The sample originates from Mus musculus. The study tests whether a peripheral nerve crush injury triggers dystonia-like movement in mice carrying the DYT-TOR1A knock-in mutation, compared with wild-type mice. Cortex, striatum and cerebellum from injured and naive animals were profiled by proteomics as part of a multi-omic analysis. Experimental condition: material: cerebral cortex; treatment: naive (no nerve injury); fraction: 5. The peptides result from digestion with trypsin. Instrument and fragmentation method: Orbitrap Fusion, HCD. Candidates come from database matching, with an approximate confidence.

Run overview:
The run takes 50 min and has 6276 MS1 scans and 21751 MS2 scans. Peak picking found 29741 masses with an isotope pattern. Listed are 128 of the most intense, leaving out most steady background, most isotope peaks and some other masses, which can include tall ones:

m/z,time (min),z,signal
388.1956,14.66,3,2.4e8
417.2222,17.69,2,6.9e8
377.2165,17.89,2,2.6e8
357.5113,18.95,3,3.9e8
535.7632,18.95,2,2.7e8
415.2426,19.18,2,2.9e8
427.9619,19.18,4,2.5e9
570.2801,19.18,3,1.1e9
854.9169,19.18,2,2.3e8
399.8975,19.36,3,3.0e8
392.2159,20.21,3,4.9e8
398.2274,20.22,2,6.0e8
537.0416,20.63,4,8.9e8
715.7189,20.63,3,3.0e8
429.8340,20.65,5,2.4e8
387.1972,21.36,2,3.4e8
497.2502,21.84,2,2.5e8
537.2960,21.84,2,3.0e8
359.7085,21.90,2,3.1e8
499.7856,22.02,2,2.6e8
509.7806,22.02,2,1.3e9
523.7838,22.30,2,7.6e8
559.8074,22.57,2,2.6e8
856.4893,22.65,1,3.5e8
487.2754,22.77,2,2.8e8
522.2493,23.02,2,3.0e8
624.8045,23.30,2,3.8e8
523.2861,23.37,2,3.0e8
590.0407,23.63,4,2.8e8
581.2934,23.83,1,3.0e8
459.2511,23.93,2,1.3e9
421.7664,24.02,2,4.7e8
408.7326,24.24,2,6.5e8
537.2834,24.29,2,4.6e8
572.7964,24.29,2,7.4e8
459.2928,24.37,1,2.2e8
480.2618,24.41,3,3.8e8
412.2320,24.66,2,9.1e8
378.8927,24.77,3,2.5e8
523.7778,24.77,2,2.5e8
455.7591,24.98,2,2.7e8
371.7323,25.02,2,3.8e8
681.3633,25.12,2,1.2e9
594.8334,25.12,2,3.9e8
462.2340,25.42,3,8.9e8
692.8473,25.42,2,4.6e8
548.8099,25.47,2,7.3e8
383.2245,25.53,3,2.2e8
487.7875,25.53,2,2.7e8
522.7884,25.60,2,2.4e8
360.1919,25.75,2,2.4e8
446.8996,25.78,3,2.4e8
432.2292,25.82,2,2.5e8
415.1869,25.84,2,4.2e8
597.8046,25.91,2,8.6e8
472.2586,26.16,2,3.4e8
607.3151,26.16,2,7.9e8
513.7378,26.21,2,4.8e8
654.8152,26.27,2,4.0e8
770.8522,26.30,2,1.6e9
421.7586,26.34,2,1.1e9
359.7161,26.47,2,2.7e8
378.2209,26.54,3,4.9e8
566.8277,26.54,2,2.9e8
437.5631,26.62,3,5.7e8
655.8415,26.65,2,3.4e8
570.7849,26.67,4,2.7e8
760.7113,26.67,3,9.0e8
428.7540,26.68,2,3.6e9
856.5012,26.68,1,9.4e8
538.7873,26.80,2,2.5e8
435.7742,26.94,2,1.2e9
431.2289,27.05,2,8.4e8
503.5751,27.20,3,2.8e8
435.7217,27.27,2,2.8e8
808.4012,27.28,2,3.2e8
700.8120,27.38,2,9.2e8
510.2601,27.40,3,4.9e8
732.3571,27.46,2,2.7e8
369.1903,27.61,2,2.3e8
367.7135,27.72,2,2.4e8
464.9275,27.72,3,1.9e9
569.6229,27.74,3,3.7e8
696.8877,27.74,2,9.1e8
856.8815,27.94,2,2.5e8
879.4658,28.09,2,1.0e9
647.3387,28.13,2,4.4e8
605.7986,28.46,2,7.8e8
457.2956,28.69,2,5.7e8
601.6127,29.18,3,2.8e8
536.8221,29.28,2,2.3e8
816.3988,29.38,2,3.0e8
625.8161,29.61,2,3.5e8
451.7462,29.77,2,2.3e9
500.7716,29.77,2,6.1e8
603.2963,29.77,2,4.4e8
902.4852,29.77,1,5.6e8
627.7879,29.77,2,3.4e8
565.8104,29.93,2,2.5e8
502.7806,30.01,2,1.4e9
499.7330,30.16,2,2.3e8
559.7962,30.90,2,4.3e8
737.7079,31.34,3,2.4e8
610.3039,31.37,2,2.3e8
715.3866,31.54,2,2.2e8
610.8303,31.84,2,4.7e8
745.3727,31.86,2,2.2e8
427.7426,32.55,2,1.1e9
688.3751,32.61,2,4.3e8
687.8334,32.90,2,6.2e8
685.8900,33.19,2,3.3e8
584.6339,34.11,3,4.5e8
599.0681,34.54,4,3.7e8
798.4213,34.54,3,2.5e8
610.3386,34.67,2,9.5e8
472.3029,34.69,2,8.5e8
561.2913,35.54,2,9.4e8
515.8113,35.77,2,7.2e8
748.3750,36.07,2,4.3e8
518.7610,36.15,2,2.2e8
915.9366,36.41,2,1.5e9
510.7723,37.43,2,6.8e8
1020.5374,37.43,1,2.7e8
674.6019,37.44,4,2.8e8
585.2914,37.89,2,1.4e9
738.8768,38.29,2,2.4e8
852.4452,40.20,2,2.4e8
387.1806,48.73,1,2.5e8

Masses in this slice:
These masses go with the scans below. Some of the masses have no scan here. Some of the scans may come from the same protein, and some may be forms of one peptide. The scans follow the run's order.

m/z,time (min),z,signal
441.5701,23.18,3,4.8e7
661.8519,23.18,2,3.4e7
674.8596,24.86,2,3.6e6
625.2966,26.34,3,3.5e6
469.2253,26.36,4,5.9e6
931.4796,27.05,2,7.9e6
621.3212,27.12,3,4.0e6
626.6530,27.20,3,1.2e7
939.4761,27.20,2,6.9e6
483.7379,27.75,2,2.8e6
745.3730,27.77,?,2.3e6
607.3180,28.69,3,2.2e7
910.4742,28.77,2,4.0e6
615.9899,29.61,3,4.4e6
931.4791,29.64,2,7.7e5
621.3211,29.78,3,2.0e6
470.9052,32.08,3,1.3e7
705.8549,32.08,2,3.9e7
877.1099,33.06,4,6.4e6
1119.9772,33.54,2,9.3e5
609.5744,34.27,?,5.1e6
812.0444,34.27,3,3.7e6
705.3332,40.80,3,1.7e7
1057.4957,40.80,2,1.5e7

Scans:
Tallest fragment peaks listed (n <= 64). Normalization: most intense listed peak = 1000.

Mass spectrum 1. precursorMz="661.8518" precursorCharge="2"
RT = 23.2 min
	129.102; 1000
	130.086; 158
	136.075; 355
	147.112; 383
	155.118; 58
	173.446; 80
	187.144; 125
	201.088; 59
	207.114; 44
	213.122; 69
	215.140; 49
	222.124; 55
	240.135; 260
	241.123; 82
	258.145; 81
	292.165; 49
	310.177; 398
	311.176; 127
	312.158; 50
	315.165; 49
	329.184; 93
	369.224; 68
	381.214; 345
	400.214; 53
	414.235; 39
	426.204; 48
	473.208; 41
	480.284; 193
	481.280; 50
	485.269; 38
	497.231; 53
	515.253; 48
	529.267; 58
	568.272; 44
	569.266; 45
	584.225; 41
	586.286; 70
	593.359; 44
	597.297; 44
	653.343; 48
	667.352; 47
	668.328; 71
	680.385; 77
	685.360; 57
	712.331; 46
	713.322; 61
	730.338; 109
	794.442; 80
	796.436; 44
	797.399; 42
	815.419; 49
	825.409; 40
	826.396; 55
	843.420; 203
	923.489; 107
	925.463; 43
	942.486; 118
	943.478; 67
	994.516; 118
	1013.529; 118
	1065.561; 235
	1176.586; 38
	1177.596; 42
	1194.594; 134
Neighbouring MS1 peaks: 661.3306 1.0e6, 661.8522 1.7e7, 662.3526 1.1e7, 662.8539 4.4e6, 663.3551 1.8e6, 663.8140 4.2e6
Best match: KEAAENSLVAYK
Est. probability: 0.99
Source protein: 14-3-3 protein epsilon (Ywhae, P62259)
Labelled peaks: y1+ 147.112 | y2+ 310.177 | y3+ 381.214 | y4+ 480.284 | y5+ 593.359 | y6+ 680.385 | y7+ 794.442 | y8+ 923.489 | y9+ 994.516 | y10+ 1065.561 | y11+ 1194.594 | b2+ 258.145 | b3+ 329.184 | b4+ 400.214 | b5+ 529.267 | b7+ 730.338 | b8+ 843.420 | b9+ 942.486 | b10+ 1013.529 | b11+ 1176.586 | y1-H2O+ 129.102 | y1-NH3+ 130.086 | y2-H2O+ 292.165 | y11-NH3+ 1177.596 | b2-H2O+ 240.135 | b2-NH3+ 241.123 | b3-H2O+ 311.176 | b3-NH3+ 312.158 | b7-H2O+ 712.331 | b7-NH3+ 713.322 | b8-H2O+ 825.409 | b8-NH3+ 826.396 | b9-NH3+ 925.463 | precursor-NH3++ 653.343 | int(EA) 201.088 | int(NSL) 315.165 | int(NSLV) 414.235 | Y immonium 136.075

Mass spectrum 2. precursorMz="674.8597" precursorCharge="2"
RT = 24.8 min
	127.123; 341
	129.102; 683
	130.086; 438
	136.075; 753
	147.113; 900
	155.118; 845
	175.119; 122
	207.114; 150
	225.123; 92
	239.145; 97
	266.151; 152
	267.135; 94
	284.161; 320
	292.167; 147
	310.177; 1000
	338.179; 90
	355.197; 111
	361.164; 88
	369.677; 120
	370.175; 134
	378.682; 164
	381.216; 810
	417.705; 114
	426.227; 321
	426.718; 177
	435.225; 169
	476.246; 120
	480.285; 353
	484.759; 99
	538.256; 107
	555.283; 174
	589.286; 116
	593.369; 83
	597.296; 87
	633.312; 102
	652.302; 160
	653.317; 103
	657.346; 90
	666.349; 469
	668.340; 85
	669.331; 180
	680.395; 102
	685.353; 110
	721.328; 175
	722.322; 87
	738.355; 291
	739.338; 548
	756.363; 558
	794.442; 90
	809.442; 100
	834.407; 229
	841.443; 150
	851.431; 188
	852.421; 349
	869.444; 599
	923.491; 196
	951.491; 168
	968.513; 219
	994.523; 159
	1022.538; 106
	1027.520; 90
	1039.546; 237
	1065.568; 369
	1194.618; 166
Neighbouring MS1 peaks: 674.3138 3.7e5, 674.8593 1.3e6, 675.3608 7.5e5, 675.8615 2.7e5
Relative to scan 1, the neutral mass is about 26.02 Da heavier. The peaks in common include scan 1's y4+, y5+, y6+, y7+, y8+, y9+, y10+ and y11+. Shifted by that mass: that scan's b2+ to 284.161, b3+ to 355.197, b4+ to 426.227, b5+ to 555.283, b7+ to 756.363.
Best match: (+26.02)-KEAAENSLVAYK
Est. probability: 0.90
Source protein: 14-3-3 protein epsilon (Ywhae, P62259)
Labelled peaks: y1+ 147.113 | y2+ 310.177 | y3+ 381.216 | y4+ 480.285 | y5+ 593.369 | y6+ 680.395 | y7+ 794.442 | y8+ 923.491 | y9+ 994.523 | y10+ 1065.568 | y11+ 1194.618 | b1+ 155.118 | b2+ 284.161 | b3+ 355.197 | b4+ 426.227 | b5+ 555.283 | b6+ 669.331 | b7+ 756.363 | b7++ 378.682 | b8+ 869.444 | b8++ 435.225 | b9+ 968.513 | b9++ 484.759 | b10+ 1039.546 | y1-H2O+ 129.102 | y1-NH3+ 130.086 | y2-H2O+ 292.167 | y11-NH3++ 589.286 | b2-H2O+ 266.151 | b2-NH3+ 267.135 | b3-NH3+ 338.179 | b5-NH3+ 538.256 | b6-NH3+ 652.302 | b7-H2O+ 738.355 | b7-NH3+ 739.338 | b7-H2O++ 369.677 | b7-NH3++ 370.175 | b8-H2O+ 851.431 | b8-NH3+ 852.421 | b8-NH3++ 426.718 | b9-NH3+ 951.491 | b9-NH3++ 476.246 | b10-NH3+ 1022.538 | a1+ 127.123 | a8+ 841.443 | precursor-NH3++ 666.349 | Y immonium 136.075

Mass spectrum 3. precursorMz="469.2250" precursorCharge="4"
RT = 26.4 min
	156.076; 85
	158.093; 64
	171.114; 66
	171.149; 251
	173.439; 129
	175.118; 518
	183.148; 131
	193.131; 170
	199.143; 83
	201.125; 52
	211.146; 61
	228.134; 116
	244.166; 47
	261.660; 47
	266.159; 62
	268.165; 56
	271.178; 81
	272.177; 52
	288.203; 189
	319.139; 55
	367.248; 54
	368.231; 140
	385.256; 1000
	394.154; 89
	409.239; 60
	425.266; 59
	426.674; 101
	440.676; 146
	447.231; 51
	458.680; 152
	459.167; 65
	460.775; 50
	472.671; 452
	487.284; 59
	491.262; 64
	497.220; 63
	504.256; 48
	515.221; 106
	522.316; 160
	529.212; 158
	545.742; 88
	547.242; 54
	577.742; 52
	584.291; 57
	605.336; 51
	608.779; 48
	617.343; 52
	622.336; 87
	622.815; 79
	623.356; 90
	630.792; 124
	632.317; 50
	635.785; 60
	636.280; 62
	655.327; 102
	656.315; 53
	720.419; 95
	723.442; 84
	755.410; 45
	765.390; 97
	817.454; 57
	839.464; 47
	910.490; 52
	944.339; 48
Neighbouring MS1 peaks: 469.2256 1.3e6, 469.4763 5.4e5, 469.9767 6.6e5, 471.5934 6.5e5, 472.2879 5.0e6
Best match: AASDIAM(+15.99)TELPPTHPIR with a calcium ion in place of two protons (+37.947 Da); the site is not settled
Est. probability: 0.90
Source protein: 14-3-3 protein epsilon (Ywhae, P62259)
Labelled peaks: y1+ 175.118 | y2+ 288.203 | y3+ 385.256 | y3++ 193.131 | y4+ 522.316 | y4++ 261.660 | y5+ 623.356 | y6+ 720.419 | y7+ 817.454 | y7++ 409.239 | y13++ 765.390 | b9+ 944.339 | y1-NH3+ 158.093 | y2-NH3+ 271.178 | y3-H2O+ 367.248 | y3-NH3+ 368.231 | int(LP-CO) 183.148 | int(LP) 211.146

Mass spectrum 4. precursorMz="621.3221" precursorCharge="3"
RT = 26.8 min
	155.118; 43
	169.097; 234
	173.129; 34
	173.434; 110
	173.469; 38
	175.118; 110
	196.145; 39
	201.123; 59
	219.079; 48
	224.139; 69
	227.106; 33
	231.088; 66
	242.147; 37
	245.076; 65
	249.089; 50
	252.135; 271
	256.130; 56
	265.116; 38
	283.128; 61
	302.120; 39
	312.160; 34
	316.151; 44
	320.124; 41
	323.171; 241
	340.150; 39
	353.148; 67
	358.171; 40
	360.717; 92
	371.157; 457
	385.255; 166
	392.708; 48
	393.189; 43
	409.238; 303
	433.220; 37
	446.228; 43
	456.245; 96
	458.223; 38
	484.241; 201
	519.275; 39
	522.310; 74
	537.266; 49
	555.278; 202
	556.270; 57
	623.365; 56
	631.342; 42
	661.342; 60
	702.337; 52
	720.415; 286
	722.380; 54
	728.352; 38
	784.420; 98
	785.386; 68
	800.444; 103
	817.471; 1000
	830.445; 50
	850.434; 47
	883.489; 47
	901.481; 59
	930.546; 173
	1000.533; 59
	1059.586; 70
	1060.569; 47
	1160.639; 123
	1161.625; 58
Compared with scan 3, this peptide measures about 11.93 Da lighter. Recurring here: scan 3's y1+, y3+, y4+, y5+, y6+, y7+ and y7++.
Best match: (+26.02)-AASDIAM(+15.99)TELPPTHPIR
Est. probability: 0.90
Source protein: 14-3-3 protein epsilon (Ywhae, P62259)
Labelled peaks: y1+ 175.118 | y3+ 385.255 | y4+ 522.310 | y5+ 623.365 | y6+ 720.415 | y6++ 360.717 | y7+ 817.471 | y7++ 409.238 | y8+ 930.546 | y9+ 1059.586 | y10+ 1160.639 | b2+ 169.097 | b3+ 256.130 | b4+ 371.157 | b5+ 484.241 | b6+ 555.278 | y7-NH3+ 800.444 | b4-H2O+ 353.148 | b6-H2O+ 537.266 | a5+ 456.245 | int(AM(+15.99)) 219.079 | int(M(+15.99)T) 249.089 | int(SDI) 316.151 | int(PPTH) 433.220

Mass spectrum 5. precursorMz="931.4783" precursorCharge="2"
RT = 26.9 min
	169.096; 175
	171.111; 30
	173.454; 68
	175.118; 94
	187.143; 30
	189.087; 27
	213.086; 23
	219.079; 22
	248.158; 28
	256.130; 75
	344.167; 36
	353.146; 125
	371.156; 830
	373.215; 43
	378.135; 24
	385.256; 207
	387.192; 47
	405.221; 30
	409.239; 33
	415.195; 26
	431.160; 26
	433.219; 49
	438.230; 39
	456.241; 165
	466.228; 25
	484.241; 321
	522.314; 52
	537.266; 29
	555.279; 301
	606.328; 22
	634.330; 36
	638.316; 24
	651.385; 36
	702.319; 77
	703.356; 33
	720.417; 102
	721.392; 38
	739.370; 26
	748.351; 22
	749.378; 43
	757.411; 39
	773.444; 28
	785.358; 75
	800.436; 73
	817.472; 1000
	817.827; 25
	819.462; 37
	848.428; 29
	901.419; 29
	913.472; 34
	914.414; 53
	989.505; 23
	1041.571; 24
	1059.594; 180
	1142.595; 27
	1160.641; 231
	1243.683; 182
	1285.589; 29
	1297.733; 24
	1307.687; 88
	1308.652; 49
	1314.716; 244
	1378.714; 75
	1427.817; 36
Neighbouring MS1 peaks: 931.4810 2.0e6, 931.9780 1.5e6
Same neutral mass as scan 4, at another charge and at about the same time. Shared peaks include that scan's b6+, y1+, y3+, y4+, y6+, y7+, y9+ and y10+.
Best match: (+26.02)-AASDIAM(+15.99)TELPPTHPIR
Est. probability: 0.90
Source protein: 14-3-3 protein epsilon (Ywhae, P62259)
Labelled peaks: y1+ 175.118 | y3+ 385.256 | y4+ 522.314 | y6+ 720.417 | y7+ 817.472 | y9+ 1059.594 | y10+ 1160.641 | y11+ 1307.687 | y12+ 1378.714 | b2+ 169.096 | b3+ 256.130 | b4+ 371.156 | b5+ 484.241 | b6+ 555.279 | b7+ 702.319 | y7-NH3+ 800.436 | y11-CH4SO+ 1243.683 | y12-CH4SO+ 1314.716 | b4-H2O+ 353.146 | b5-H2O+ 466.228 | b6-H2O+ 537.266 | b7-CH4SO+ 638.316 | b8-H2O+ 785.358 | int(AM(+15.99)) 219.079 | int(M(+15.99)TE) 378.135 | int(PPTH) 433.219

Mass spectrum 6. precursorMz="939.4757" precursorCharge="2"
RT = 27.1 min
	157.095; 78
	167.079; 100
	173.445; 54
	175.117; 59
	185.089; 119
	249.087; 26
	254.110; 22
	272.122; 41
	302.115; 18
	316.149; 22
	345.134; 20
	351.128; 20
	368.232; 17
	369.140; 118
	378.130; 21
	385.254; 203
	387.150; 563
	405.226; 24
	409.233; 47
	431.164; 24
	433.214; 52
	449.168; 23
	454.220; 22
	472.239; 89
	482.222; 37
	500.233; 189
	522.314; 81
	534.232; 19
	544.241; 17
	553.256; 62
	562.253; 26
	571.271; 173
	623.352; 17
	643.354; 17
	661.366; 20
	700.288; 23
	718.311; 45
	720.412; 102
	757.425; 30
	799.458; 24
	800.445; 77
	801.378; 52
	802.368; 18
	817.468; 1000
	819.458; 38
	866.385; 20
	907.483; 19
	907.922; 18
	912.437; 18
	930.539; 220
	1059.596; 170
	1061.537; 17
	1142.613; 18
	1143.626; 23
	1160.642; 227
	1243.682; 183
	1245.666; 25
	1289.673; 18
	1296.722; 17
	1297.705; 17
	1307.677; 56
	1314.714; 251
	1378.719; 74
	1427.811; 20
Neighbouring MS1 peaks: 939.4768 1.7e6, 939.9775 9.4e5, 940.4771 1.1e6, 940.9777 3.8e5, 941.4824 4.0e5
Relative to scan 3, the neutral mass is about 4.07 Da heavier. The peaks in common include scan 3's y1+, y3+, y4+, y5+, y6+ and y7+.
Best match: (+42.01)-AASDIAM(+15.99)TELPPTHPIR
Est. probability: 0.90
Source protein: 14-3-3 protein epsilon (Ywhae, P62259)
Labelled peaks: y1+ 175.117 | y3+ 385.254 | y4+ 522.314 | y5+ 623.352 | y6+ 720.412 | y7+ 817.468 | y8+ 930.539 | y9+ 1059.596 | y10+ 1160.642 | y11+ 1307.677 | y12+ 1378.719 | b2+ 185.089 | b3+ 272.122 | b4+ 387.150 | b5+ 500.233 | b6+ 571.271 | b7+ 718.311 | y3-NH3+ 368.232 | y7-H2O+ 799.458 | y7-NH3+ 800.445 | y10-H2O+ 1142.613 | y10-NH3+ 1143.626 | y11-CH4SO+ 1243.682 | y11-H2O+ 1289.673 | y12-CH4SO+ 1314.714 | b2-H2O+ 167.079 | b3-H2O+ 254.110 | b4-H2O+ 369.140 | b5-H2O+ 482.222 | b6-H2O+ 553.256 | b7-H2O+ 700.288 | a2+ 157.095 | a5+ 472.239 | int(M(+15.99)T) 249.087 | int(SDI) 316.149 | int(M(+15.99)TE) 378.130 | int(AM(+15.99)TE) 449.168 | int(PPTHPI) 643.354

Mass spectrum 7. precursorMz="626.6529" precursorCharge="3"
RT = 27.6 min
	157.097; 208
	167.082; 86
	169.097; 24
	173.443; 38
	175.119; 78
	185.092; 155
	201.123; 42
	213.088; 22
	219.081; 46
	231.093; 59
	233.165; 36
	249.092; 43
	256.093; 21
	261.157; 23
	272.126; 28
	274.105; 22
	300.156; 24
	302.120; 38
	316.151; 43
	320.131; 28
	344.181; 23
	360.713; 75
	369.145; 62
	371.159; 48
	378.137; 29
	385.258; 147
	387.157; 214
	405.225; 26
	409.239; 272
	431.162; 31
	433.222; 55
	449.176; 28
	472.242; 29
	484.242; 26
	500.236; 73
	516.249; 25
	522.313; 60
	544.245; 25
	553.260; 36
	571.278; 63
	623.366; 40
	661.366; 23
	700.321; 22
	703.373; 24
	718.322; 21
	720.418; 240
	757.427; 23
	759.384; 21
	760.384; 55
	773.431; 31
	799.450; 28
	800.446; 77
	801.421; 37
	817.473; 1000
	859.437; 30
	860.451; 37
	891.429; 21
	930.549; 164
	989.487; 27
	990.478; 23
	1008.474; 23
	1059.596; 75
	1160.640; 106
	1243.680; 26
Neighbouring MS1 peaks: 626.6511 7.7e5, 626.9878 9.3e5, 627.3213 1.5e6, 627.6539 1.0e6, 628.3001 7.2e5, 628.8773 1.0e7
The same neutral mass as scan 6, at another charge. Recurring here: scan 6's y3+, y4+, y5+, y6+, y7+, y8+, y9+ and y10+.
Best match: (+42.01)-AASDIAM(+15.99)TELPPTHPIR
Est. probability: 0.85
Source protein: 14-3-3 protein epsilon (Ywhae, P62259)
Labelled peaks: y1+ 175.119 | y3+ 385.258 | y4+ 522.313 | y5+ 623.366 | y6+ 720.418 | y6++ 360.713 | y7+ 817.473 | y7++ 409.239 | y8+ 930.549 | y9+ 1059.596 | y10+ 1160.640 | b2+ 185.092 | b3+ 272.126 | b4+ 387.157 | b5+ 500.236 | b6+ 571.278 | b7+ 718.322 | y7-H2O+ 799.450 | y7-NH3+ 800.446 | y11-CH4SO+ 1243.680 | b2-H2O+ 167.082 | b4-H2O+ 369.145 | b6-H2O+ 553.260 | a2+ 157.097 | a5+ 472.242 | int(AM(+15.99)) 219.081 | int(M(+15.99)T) 249.092 | int(ASD-H2O) 256.093 | int(ASD) 274.105 | int(DIA) 300.156 | int(AM(+15.99)T-H2O) 302.120 | int(SDI) 316.151 | int(AM(+15.99)T) 320.131 | int(TEL) 344.181 | int(M(+15.99)TE) 378.137 | int(PPTH) 433.222 | int(AM(+15.99)TE) 449.176

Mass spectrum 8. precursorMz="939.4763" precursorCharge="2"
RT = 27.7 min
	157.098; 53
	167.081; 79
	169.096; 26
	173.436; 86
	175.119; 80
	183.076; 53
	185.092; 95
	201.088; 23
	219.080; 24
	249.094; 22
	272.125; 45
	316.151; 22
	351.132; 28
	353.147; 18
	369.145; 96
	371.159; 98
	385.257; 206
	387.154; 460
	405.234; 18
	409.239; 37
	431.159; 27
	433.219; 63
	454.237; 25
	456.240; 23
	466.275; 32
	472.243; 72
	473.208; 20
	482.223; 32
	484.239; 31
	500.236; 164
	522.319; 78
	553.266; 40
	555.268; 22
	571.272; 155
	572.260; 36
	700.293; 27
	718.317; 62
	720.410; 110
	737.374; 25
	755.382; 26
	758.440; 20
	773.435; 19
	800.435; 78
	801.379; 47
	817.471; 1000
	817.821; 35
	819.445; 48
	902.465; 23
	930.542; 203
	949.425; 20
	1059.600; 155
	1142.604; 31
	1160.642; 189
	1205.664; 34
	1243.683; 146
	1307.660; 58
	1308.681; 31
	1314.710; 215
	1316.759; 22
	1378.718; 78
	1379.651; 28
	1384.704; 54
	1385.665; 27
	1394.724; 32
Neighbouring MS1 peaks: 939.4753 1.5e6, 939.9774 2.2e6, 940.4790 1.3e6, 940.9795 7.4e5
Same neutral mass as scan 7, in a different charge state and at about the same time. Recurring here: scan 7's y1+, y3+, y4+, y6+, y7+, y8+, y9+ and y10+.
Best match: (+42.01)-AASDIAM(+15.99)TELPPTHPIR
Est. probability: 0.90
Source protein: 14-3-3 protein epsilon (Ywhae, P62259)
Labelled peaks: y1+ 175.119 | y3+ 385.257 | y4+ 522.319 | y6+ 720.410 | y7+ 817.471 | y8+ 930.542 | y9+ 1059.600 | y10+ 1160.642 | y11+ 1307.660 | y12+ 1378.718 | b2+ 185.092 | b3+ 272.125 | b4+ 387.154 | b5+ 500.236 | b6+ 571.272 | b7+ 718.317 | y7-NH3+ 800.435 | y11-CH4SO+ 1243.683 | y12-CH4SO+ 1314.710 | b2-H2O+ 167.081 | b4-H2O+ 369.145 | b5-H2O+ 482.223 | b6-H2O+ 553.266 | b7-H2O+ 700.293 | a2+ 157.098 | a5+ 472.243 | int(AM(+15.99)) 219.080 | int(SDI) 316.151 | int(PPTH) 433.219

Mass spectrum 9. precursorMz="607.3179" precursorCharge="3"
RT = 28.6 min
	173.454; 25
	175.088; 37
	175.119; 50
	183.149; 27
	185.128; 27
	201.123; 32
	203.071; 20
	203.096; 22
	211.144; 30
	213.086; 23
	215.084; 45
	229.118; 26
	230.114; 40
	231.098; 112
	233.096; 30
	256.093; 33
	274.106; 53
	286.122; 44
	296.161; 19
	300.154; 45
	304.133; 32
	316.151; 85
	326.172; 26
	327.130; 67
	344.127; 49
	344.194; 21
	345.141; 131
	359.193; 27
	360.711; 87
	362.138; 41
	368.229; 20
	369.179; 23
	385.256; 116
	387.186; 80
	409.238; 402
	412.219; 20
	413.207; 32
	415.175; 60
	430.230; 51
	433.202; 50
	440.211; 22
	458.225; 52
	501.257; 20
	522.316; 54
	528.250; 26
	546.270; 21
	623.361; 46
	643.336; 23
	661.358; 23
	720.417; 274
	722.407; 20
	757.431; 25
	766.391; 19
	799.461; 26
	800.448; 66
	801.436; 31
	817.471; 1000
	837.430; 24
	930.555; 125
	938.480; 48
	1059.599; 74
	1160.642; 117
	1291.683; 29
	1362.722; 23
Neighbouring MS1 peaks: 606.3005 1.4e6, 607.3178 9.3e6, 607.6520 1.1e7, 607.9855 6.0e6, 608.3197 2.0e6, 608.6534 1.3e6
Compared with scan 5, the neutral mass is about 42.01 Da lighter. The peaks in common include that scan's y1+, y3+, y4+, y6+, y7+, y9+ and y10+.
Best match: AASDIAMTELPPTHPIR
Est. probability: 0.99
Source protein: 14-3-3 protein epsilon (Ywhae, P62259)
Labelled peaks: y1+ 175.119 | y3+ 385.256 | y4+ 522.316 | y5+ 623.361 | y6+ 720.417 | y6++ 360.711 | y7+ 817.471 | y7++ 409.238 | y8+ 930.555 | y9+ 1059.599 | y10+ 1160.642 | y11+ 1291.683 | y12+ 1362.722 | b3+ 230.114 | b4+ 345.141 | b5+ 458.225 | y3-NH3+ 368.229 | y7-H2O+ 799.461 | y7-NH3+ 800.448 | b4-H2O+ 327.130 | b5-H2O+ 440.211 | a5+ 430.230 | int(LP-CO) 183.149 | int(IA) 185.128 | int(DI-CO) 201.123 | int(LP) 211.144 | int(TE-H2O) 213.086 | int(MT-H2O) 215.084 | int(DI) 229.118 | int(TE) 231.098 | int(MT) 233.096 | int(ASD-H2O) 256.093 | int(ASD) 274.106 | int(AMT-H2O) 286.122 | int(PPT) 296.161 | int(DIA) 300.154 | int(AMT) 304.133 | int(SDI) 316.151 | int(MTE-H2O) 344.127 | int(MTE) 362.138 | int(ASDI) 387.186

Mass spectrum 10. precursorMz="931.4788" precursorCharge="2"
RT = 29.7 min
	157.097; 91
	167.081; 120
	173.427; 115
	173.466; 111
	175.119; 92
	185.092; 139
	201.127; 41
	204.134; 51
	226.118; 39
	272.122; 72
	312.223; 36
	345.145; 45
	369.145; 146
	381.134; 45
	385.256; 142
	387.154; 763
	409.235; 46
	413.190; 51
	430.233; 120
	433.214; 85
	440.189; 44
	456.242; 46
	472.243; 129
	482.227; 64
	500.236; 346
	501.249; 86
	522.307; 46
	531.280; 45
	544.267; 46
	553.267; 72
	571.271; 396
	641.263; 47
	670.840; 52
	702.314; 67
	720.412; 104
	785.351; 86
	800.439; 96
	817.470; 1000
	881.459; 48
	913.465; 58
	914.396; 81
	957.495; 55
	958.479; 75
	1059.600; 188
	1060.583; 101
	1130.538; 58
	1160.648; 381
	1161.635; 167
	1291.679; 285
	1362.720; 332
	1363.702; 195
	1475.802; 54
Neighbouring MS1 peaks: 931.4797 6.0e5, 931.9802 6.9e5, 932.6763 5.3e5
Compared with scan 6, the neutral mass is about 15.99 Da lighter. Shared peaks include scan 6's b6+, y1+, y3+, y4+, y6+, y7+, y9+ and y10+. Moved by the same mass: scan 6's b7+ to 702.314, y11+ to 1291.679, y12+ to 1362.720.
Best match: (+42.01)-AASDIAMTELPPTHPIR
Est. probability: 0.85
Source protein: 14-3-3 protein epsilon (Ywhae, P62259)
Labelled peaks: y1+ 175.119 | y3+ 385.256 | y4+ 522.307 | y6+ 720.412 | y7+ 817.470 | y9+ 1059.600 | y10+ 1160.648 | y11+ 1291.679 | y12+ 1362.720 | y13+ 1475.802 | b2+ 185.092 | b3+ 272.122 | b4+ 387.154 | b5+ 500.236 | b6+ 571.271 | b7+ 702.314 | y7-NH3+ 800.439 | b2-H2O+ 167.081 | b4-H2O+ 369.145 | b5-H2O+ 482.227 | b6-H2O+ 553.267 | b8-H2O+ 785.351 | b9-H2O+ 914.396 | a2+ 157.097 | a5+ 472.243

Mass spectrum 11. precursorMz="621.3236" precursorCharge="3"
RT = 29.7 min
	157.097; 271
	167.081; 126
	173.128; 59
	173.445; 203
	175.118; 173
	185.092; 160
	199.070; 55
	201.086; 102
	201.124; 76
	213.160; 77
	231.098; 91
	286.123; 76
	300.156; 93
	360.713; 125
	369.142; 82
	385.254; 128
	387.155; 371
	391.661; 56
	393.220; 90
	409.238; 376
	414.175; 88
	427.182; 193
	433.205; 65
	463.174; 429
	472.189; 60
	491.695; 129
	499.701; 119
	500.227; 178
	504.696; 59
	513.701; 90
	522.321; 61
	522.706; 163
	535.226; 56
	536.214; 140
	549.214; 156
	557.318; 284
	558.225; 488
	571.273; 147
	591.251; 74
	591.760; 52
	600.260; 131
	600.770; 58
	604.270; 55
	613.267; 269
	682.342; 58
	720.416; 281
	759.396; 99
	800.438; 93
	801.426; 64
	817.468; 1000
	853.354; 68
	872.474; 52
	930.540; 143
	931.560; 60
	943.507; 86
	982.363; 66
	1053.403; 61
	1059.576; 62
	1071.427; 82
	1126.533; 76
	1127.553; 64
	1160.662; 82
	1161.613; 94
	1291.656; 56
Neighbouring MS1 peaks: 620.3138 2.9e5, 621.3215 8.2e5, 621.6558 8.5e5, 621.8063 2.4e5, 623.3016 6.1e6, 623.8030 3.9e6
The same neutral mass as scan 10, in a different charge state and at about the same time. Shared peaks include that scan's b6+, y1+, y3+, y4+, y6+, y7+, y9+ and y10+.
Best match: (+42.01)-AASDIAMTELPPTHPIR
Est. probability: 0.90
Source protein: 14-3-3 protein epsilon (Ywhae, P62259)
Labelled peaks: y1+ 175.118 | y3+ 385.254 | y4+ 522.321 | y6+ 720.416 | y6++ 360.713 | y7+ 817.468 | y7++ 409.238 | y8+ 930.540 | y9+ 1059.576 | y10+ 1160.662 | b2+ 185.092 | b4+ 387.155 | b5+ 500.227 | b6+ 571.273 | y7-NH3+ 800.438 | b2-H2O+ 167.081 | b4-H2O+ 369.142 | a2+ 157.097 | int(TE) 231.098 | int(DIA) 300.156

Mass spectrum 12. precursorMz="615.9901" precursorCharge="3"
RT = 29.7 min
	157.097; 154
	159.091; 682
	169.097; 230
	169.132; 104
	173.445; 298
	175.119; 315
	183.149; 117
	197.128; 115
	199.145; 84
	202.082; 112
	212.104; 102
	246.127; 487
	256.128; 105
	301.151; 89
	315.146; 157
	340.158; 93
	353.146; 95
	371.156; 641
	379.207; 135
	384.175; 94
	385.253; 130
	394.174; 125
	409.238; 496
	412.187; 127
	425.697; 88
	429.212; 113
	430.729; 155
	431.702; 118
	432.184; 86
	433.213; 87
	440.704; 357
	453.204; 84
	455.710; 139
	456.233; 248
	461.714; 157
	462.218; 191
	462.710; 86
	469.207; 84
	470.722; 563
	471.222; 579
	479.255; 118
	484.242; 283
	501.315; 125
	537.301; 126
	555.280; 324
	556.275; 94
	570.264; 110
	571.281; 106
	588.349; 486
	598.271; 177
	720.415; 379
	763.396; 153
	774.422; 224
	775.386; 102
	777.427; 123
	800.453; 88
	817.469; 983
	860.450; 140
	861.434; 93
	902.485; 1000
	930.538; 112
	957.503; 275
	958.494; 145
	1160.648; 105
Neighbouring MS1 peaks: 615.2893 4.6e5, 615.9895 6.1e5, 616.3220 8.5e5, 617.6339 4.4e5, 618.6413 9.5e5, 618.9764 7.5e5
Compared with scan 5, this peptide measures about 15.99 Da lighter. Recurring here: scan 5's b4+, b5+, b6+, y1+, y3+, y6+, y7+ and y10+.
Best match: (+26.02)-AASDIAMTELPPTHPIR
Est. probability: 0.90
Source protein: 14-3-3 protein epsilon (Ywhae, P62259)
Labelled peaks: y1+ 175.119 | y3+ 385.253 | y6+ 720.415 | y7+ 817.469 | y7++ 409.238 | y8+ 930.538 | y10+ 1160.648 | b2+ 169.097 | b3+ 256.128 | b4+ 371.156 | b5+ 484.242 | b6+ 555.280 | y7-NH3+ 800.453 | b4-H2O+ 353.146

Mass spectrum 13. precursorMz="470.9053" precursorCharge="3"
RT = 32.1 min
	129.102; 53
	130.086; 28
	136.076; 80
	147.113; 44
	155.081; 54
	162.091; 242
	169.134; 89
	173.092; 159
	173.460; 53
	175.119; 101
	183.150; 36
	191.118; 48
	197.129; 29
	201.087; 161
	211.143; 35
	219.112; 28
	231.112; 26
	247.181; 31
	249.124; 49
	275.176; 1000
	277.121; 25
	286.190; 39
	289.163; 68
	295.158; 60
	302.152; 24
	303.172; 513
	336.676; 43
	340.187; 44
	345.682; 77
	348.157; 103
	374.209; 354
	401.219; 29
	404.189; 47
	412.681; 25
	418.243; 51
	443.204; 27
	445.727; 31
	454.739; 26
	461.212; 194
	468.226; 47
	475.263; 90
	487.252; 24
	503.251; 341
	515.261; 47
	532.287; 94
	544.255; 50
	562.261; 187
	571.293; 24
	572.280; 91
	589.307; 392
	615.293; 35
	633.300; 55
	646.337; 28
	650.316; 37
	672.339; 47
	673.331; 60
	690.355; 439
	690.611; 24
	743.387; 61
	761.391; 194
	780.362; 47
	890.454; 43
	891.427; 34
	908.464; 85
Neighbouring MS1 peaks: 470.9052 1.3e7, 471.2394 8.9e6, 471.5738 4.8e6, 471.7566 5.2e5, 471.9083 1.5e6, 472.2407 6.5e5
Best match: (+26.02)-YLAEFATGNDRK
Est. probability: 0.90
Source protein: 14-3-3 protein epsilon (Ywhae, P62259)
Labelled peaks: y1+ 147.113 | y3+ 418.243 | y4+ 532.287 | y5+ 589.307 | y5++ 295.158 | y6+ 690.355 | y6++ 345.682 | y7+ 761.391 | y8+ 908.464 | y8++ 454.739 | b2+ 303.172 | b3+ 374.209 | b4+ 503.251 | b5+ 650.316 | y1-H2O+ 129.102 | y1-NH3+ 130.086 | y2-NH3+ 286.190 | y3-NH3+ 401.219 | y4-NH3+ 515.261 | y5-H2O+ 571.293 | y5-NH3+ 572.280 | y6-H2O+ 672.339 | y6-NH3+ 673.331 | y6-H2O++ 336.676 | y7-H2O+ 743.387 | y8-H2O+ 890.454 | y8-NH3+ 891.427 | y8-H2O++ 445.727 | a1+ 162.091 | a2+ 275.176 | int(AT-H2O) 155.081 | int(AT) 173.092 | int(FA-CO) 191.118 | int(AE) 201.087 | int(FA) 219.112 | int(EF-CO) 249.124 | int(EF) 277.121 | int(AEF) 348.157 | int(GNDR) 443.204 | Y immonium 136.076

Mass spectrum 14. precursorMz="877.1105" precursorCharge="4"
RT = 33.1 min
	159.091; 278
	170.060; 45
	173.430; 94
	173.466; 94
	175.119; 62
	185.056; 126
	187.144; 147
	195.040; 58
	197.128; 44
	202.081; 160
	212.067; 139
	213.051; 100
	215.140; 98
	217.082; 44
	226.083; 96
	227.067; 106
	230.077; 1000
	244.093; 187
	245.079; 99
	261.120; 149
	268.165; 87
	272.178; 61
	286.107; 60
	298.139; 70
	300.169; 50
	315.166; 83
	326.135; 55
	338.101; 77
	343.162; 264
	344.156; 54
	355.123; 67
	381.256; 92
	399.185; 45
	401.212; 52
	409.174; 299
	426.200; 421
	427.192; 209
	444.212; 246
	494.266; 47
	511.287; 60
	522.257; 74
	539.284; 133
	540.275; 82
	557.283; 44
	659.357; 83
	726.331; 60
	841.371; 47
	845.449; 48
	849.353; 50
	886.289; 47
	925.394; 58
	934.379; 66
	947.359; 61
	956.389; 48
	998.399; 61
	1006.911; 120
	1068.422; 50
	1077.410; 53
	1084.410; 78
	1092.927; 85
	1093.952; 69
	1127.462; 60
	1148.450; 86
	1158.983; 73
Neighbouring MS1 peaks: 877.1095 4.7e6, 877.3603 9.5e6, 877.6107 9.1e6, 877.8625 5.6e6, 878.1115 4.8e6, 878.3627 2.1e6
Best match: DNLTLWTSDM(+15.99)QGDGEEQNKEALQDVEDENQ plus a calcium ion in place of two protons (+37.947 Da), site not determined
Est. probability: 0.30
Close rivals: DNLTLW(+15.99)TSDMQGDGEEQNKEALQDVEDENQ with a calcium ion in place of two protons (+37.947 Da) (unlocalised) - 0.10
These differ only in where the modification sits.
Source protein: 14-3-3 protein epsilon (Ywhae, P62259), if the peptide is right
Labelled peaks for the first candidate: y2+ 261.120 | y7+ 886.289 | y14++ 849.353 | y17++ 1006.911 | y19++ 1092.927 | b2+ 230.077 | b3+ 343.162 | b4+ 444.212 | y2-NH3+ 244.093 | y17-NH3++ 998.399 | y19-NH3++ 1084.410 | y20-NH3++ 1148.450 | b2-H2O+ 212.067 | b2-NH3+ 213.051 | b3-NH3+ 326.135 | b4-H2O+ 426.200 | b5-H2O+ 539.284 | b5-NH3+ 540.275 | a2+ 202.081 | a3+ 315.166 | int(LT-CO) 187.144 | int(LT-H2O) 197.128 | int(LT) 215.140 | int(ED-CO) 217.082 | int(ED-H2O) 227.067 | int(ED) 245.079 | int(LW-CO) 272.178 | int(LW) 300.169 | W immonium 159.091

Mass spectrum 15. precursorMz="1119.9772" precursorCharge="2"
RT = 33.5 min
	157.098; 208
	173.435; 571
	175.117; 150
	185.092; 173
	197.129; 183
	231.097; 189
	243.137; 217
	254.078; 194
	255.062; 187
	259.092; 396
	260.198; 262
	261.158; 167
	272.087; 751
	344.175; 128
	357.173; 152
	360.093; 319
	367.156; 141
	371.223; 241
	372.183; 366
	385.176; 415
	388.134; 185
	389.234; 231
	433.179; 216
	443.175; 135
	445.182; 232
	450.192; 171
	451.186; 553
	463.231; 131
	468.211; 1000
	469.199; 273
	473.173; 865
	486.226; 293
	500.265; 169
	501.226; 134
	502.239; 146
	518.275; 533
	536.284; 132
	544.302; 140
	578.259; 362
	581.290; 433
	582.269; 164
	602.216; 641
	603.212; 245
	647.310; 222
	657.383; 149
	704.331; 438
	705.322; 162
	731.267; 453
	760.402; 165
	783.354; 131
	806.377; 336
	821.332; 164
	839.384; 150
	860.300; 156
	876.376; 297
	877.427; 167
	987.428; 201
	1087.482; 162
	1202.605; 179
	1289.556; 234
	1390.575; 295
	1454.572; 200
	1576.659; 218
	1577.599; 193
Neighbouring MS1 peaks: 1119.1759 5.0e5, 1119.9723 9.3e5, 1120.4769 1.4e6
Best match: (+42.01)-DNLTLWTSDM(+15.99)QGDGEEQNK
Est. probability: 0.40
Source protein: 14-3-3 protein epsilon (Ywhae, P62259), if the peptide is right
Labelled peaks: y2+ 261.158 | y5+ 647.310 | y6+ 704.331 | y8+ 876.376 | y13+ 1454.572 | b2+ 272.087 | b3+ 385.176 | b4+ 486.226 | y4-NH3+ 501.226 | y9-NH3+ 987.428 | y10-CH4SO+ 1087.482 | y14-CH4SO+ 1576.659 | b2-H2O+ 254.078 | b2-NH3+ 255.062 | b4-H2O+ 468.211 | b4-NH3+ 469.199 | b5-H2O+ 581.290 | a3+ 357.173

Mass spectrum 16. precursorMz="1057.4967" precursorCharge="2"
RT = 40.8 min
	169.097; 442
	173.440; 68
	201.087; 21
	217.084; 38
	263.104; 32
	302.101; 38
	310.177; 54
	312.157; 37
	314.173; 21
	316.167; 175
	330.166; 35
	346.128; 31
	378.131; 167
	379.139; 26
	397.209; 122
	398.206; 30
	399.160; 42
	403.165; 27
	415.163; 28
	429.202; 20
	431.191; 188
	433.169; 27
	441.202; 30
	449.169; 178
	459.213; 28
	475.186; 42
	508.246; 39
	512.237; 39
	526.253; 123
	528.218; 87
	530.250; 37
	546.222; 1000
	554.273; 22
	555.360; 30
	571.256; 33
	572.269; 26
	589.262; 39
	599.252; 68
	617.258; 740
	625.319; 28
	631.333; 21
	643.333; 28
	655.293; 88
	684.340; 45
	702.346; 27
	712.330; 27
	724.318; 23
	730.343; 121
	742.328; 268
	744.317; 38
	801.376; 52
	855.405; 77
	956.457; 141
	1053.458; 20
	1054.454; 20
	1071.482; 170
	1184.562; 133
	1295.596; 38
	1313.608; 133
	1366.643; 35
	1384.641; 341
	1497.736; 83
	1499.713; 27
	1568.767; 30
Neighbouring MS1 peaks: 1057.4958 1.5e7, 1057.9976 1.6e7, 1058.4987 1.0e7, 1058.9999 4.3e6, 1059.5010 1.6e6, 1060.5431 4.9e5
Best match: (+26.02)-AAFDDAIAELDTLSEESYK
Est. probability: 0.90
Source protein: 14-3-3 protein epsilon (Ywhae, P62259)
Labelled peaks: y2+ 310.177 | y3+ 397.209 | y4+ 526.253 | y5+ 655.293 | y6+ 742.328 | y7+ 855.405 | y8+ 956.457 | y9+ 1071.482 | y10+ 1184.562 | y11+ 1313.608 | y12+ 1384.641 | y13+ 1497.736 | y14+ 1568.767 | b2+ 169.097 | b3+ 316.167 | b4+ 431.191 | b5+ 546.222 | b6+ 617.258 | b7+ 730.343 | b8+ 801.376 | y4-H2O+ 508.246 | y6-H2O+ 724.318 | y9-H2O+ 1053.458 | y9-NH3+ 1054.454 | y11-H2O+ 1295.596 | y12-H2O+ 1366.643 | b5-H2O+ 528.218 | b6-H2O+ 599.252 | b7-H2O+ 712.330 | a6+ 589.262 | a7+ 702.346 | int(AE) 201.087 | int(DT) 217.084 | int(FD) 263.104 | int(DDA) 302.101 | int(LDT-H2O) 312.157 | int(IAE) 314.173 | int(LDT) 330.166 | int(FDD) 378.131 | int(AFDD) 449.169

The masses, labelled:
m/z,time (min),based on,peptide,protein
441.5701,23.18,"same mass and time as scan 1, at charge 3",KEAAENSLVAYK,Ywhae
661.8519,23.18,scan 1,KEAAENSLVAYK,Ywhae
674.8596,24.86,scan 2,(+26.02)-KEAAENSLVAYK,Ywhae
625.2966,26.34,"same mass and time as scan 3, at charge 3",AASDIAM(+15.99)TELPPTHPIR with a calcium ion in place of two protons (+37.947 Da); the site is not settled,Ywhae
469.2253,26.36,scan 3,"AASDIAM(+15.99)TELPPTHPIR plus a calcium ion in place of two protons (+37.947 Da), site not determined",Ywhae
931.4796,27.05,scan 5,(+26.02)-AASDIAM(+15.99)TELPPTHPIR,Ywhae
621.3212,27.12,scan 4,(+26.02)-AASDIAM(+15.99)TELPPTHPIR,Ywhae
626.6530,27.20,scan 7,(+42.01)-AASDIAM(+15.99)TELPPTHPIR,Ywhae
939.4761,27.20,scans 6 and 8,(+42.01)-AASDIAM(+15.99)TELPPTHPIR,Ywhae
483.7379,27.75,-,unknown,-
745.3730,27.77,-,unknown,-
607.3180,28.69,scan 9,AASDIAMTELPPTHPIR,Ywhae
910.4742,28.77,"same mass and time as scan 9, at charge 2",AASDIAMTELPPTHPIR,Ywhae
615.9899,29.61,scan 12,(+26.02)-AASDIAMTELPPTHPIR,Ywhae
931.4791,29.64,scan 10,(+42.01)-AASDIAMTELPPTHPIR,Ywhae
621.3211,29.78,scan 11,(+42.01)-AASDIAMTELPPTHPIR,Ywhae
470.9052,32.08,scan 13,(+26.02)-YLAEFATGNDRK,Ywhae
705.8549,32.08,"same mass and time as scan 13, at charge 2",(+26.02)-YLAEFATGNDRK,Ywhae
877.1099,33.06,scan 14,"DNLTLWTSDM(+15.99)QGDGEEQNKEALQDVEDENQ plus a calcium ion in place of two protons (+37.947 Da), site not determined (only a guess)","Ywhae, if the peptide is right"
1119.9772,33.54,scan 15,(+42.01)-DNLTLWTSDM(+15.99)QGDGEEQNK (only a guess),"Ywhae, if the peptide is right"
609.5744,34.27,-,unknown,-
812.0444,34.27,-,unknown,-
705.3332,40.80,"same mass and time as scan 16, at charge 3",(+26.02)-AAFDDAIAELDTLSEESYK,Ywhae
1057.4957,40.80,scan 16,(+26.02)-AAFDDAIAELDTLSEESYK,Ywhae

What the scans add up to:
- Scans 1, 2, 3, 4, 5, 6, 7, 8, 9, 10, 11, 12, 13 and 16: 4 peptides of 14-3-3 protein epsilon (Ywhae, P62259). These scans cover residues 131-170 and 197-215 of its 255 residues. Scans 14 and 15 may belong here too.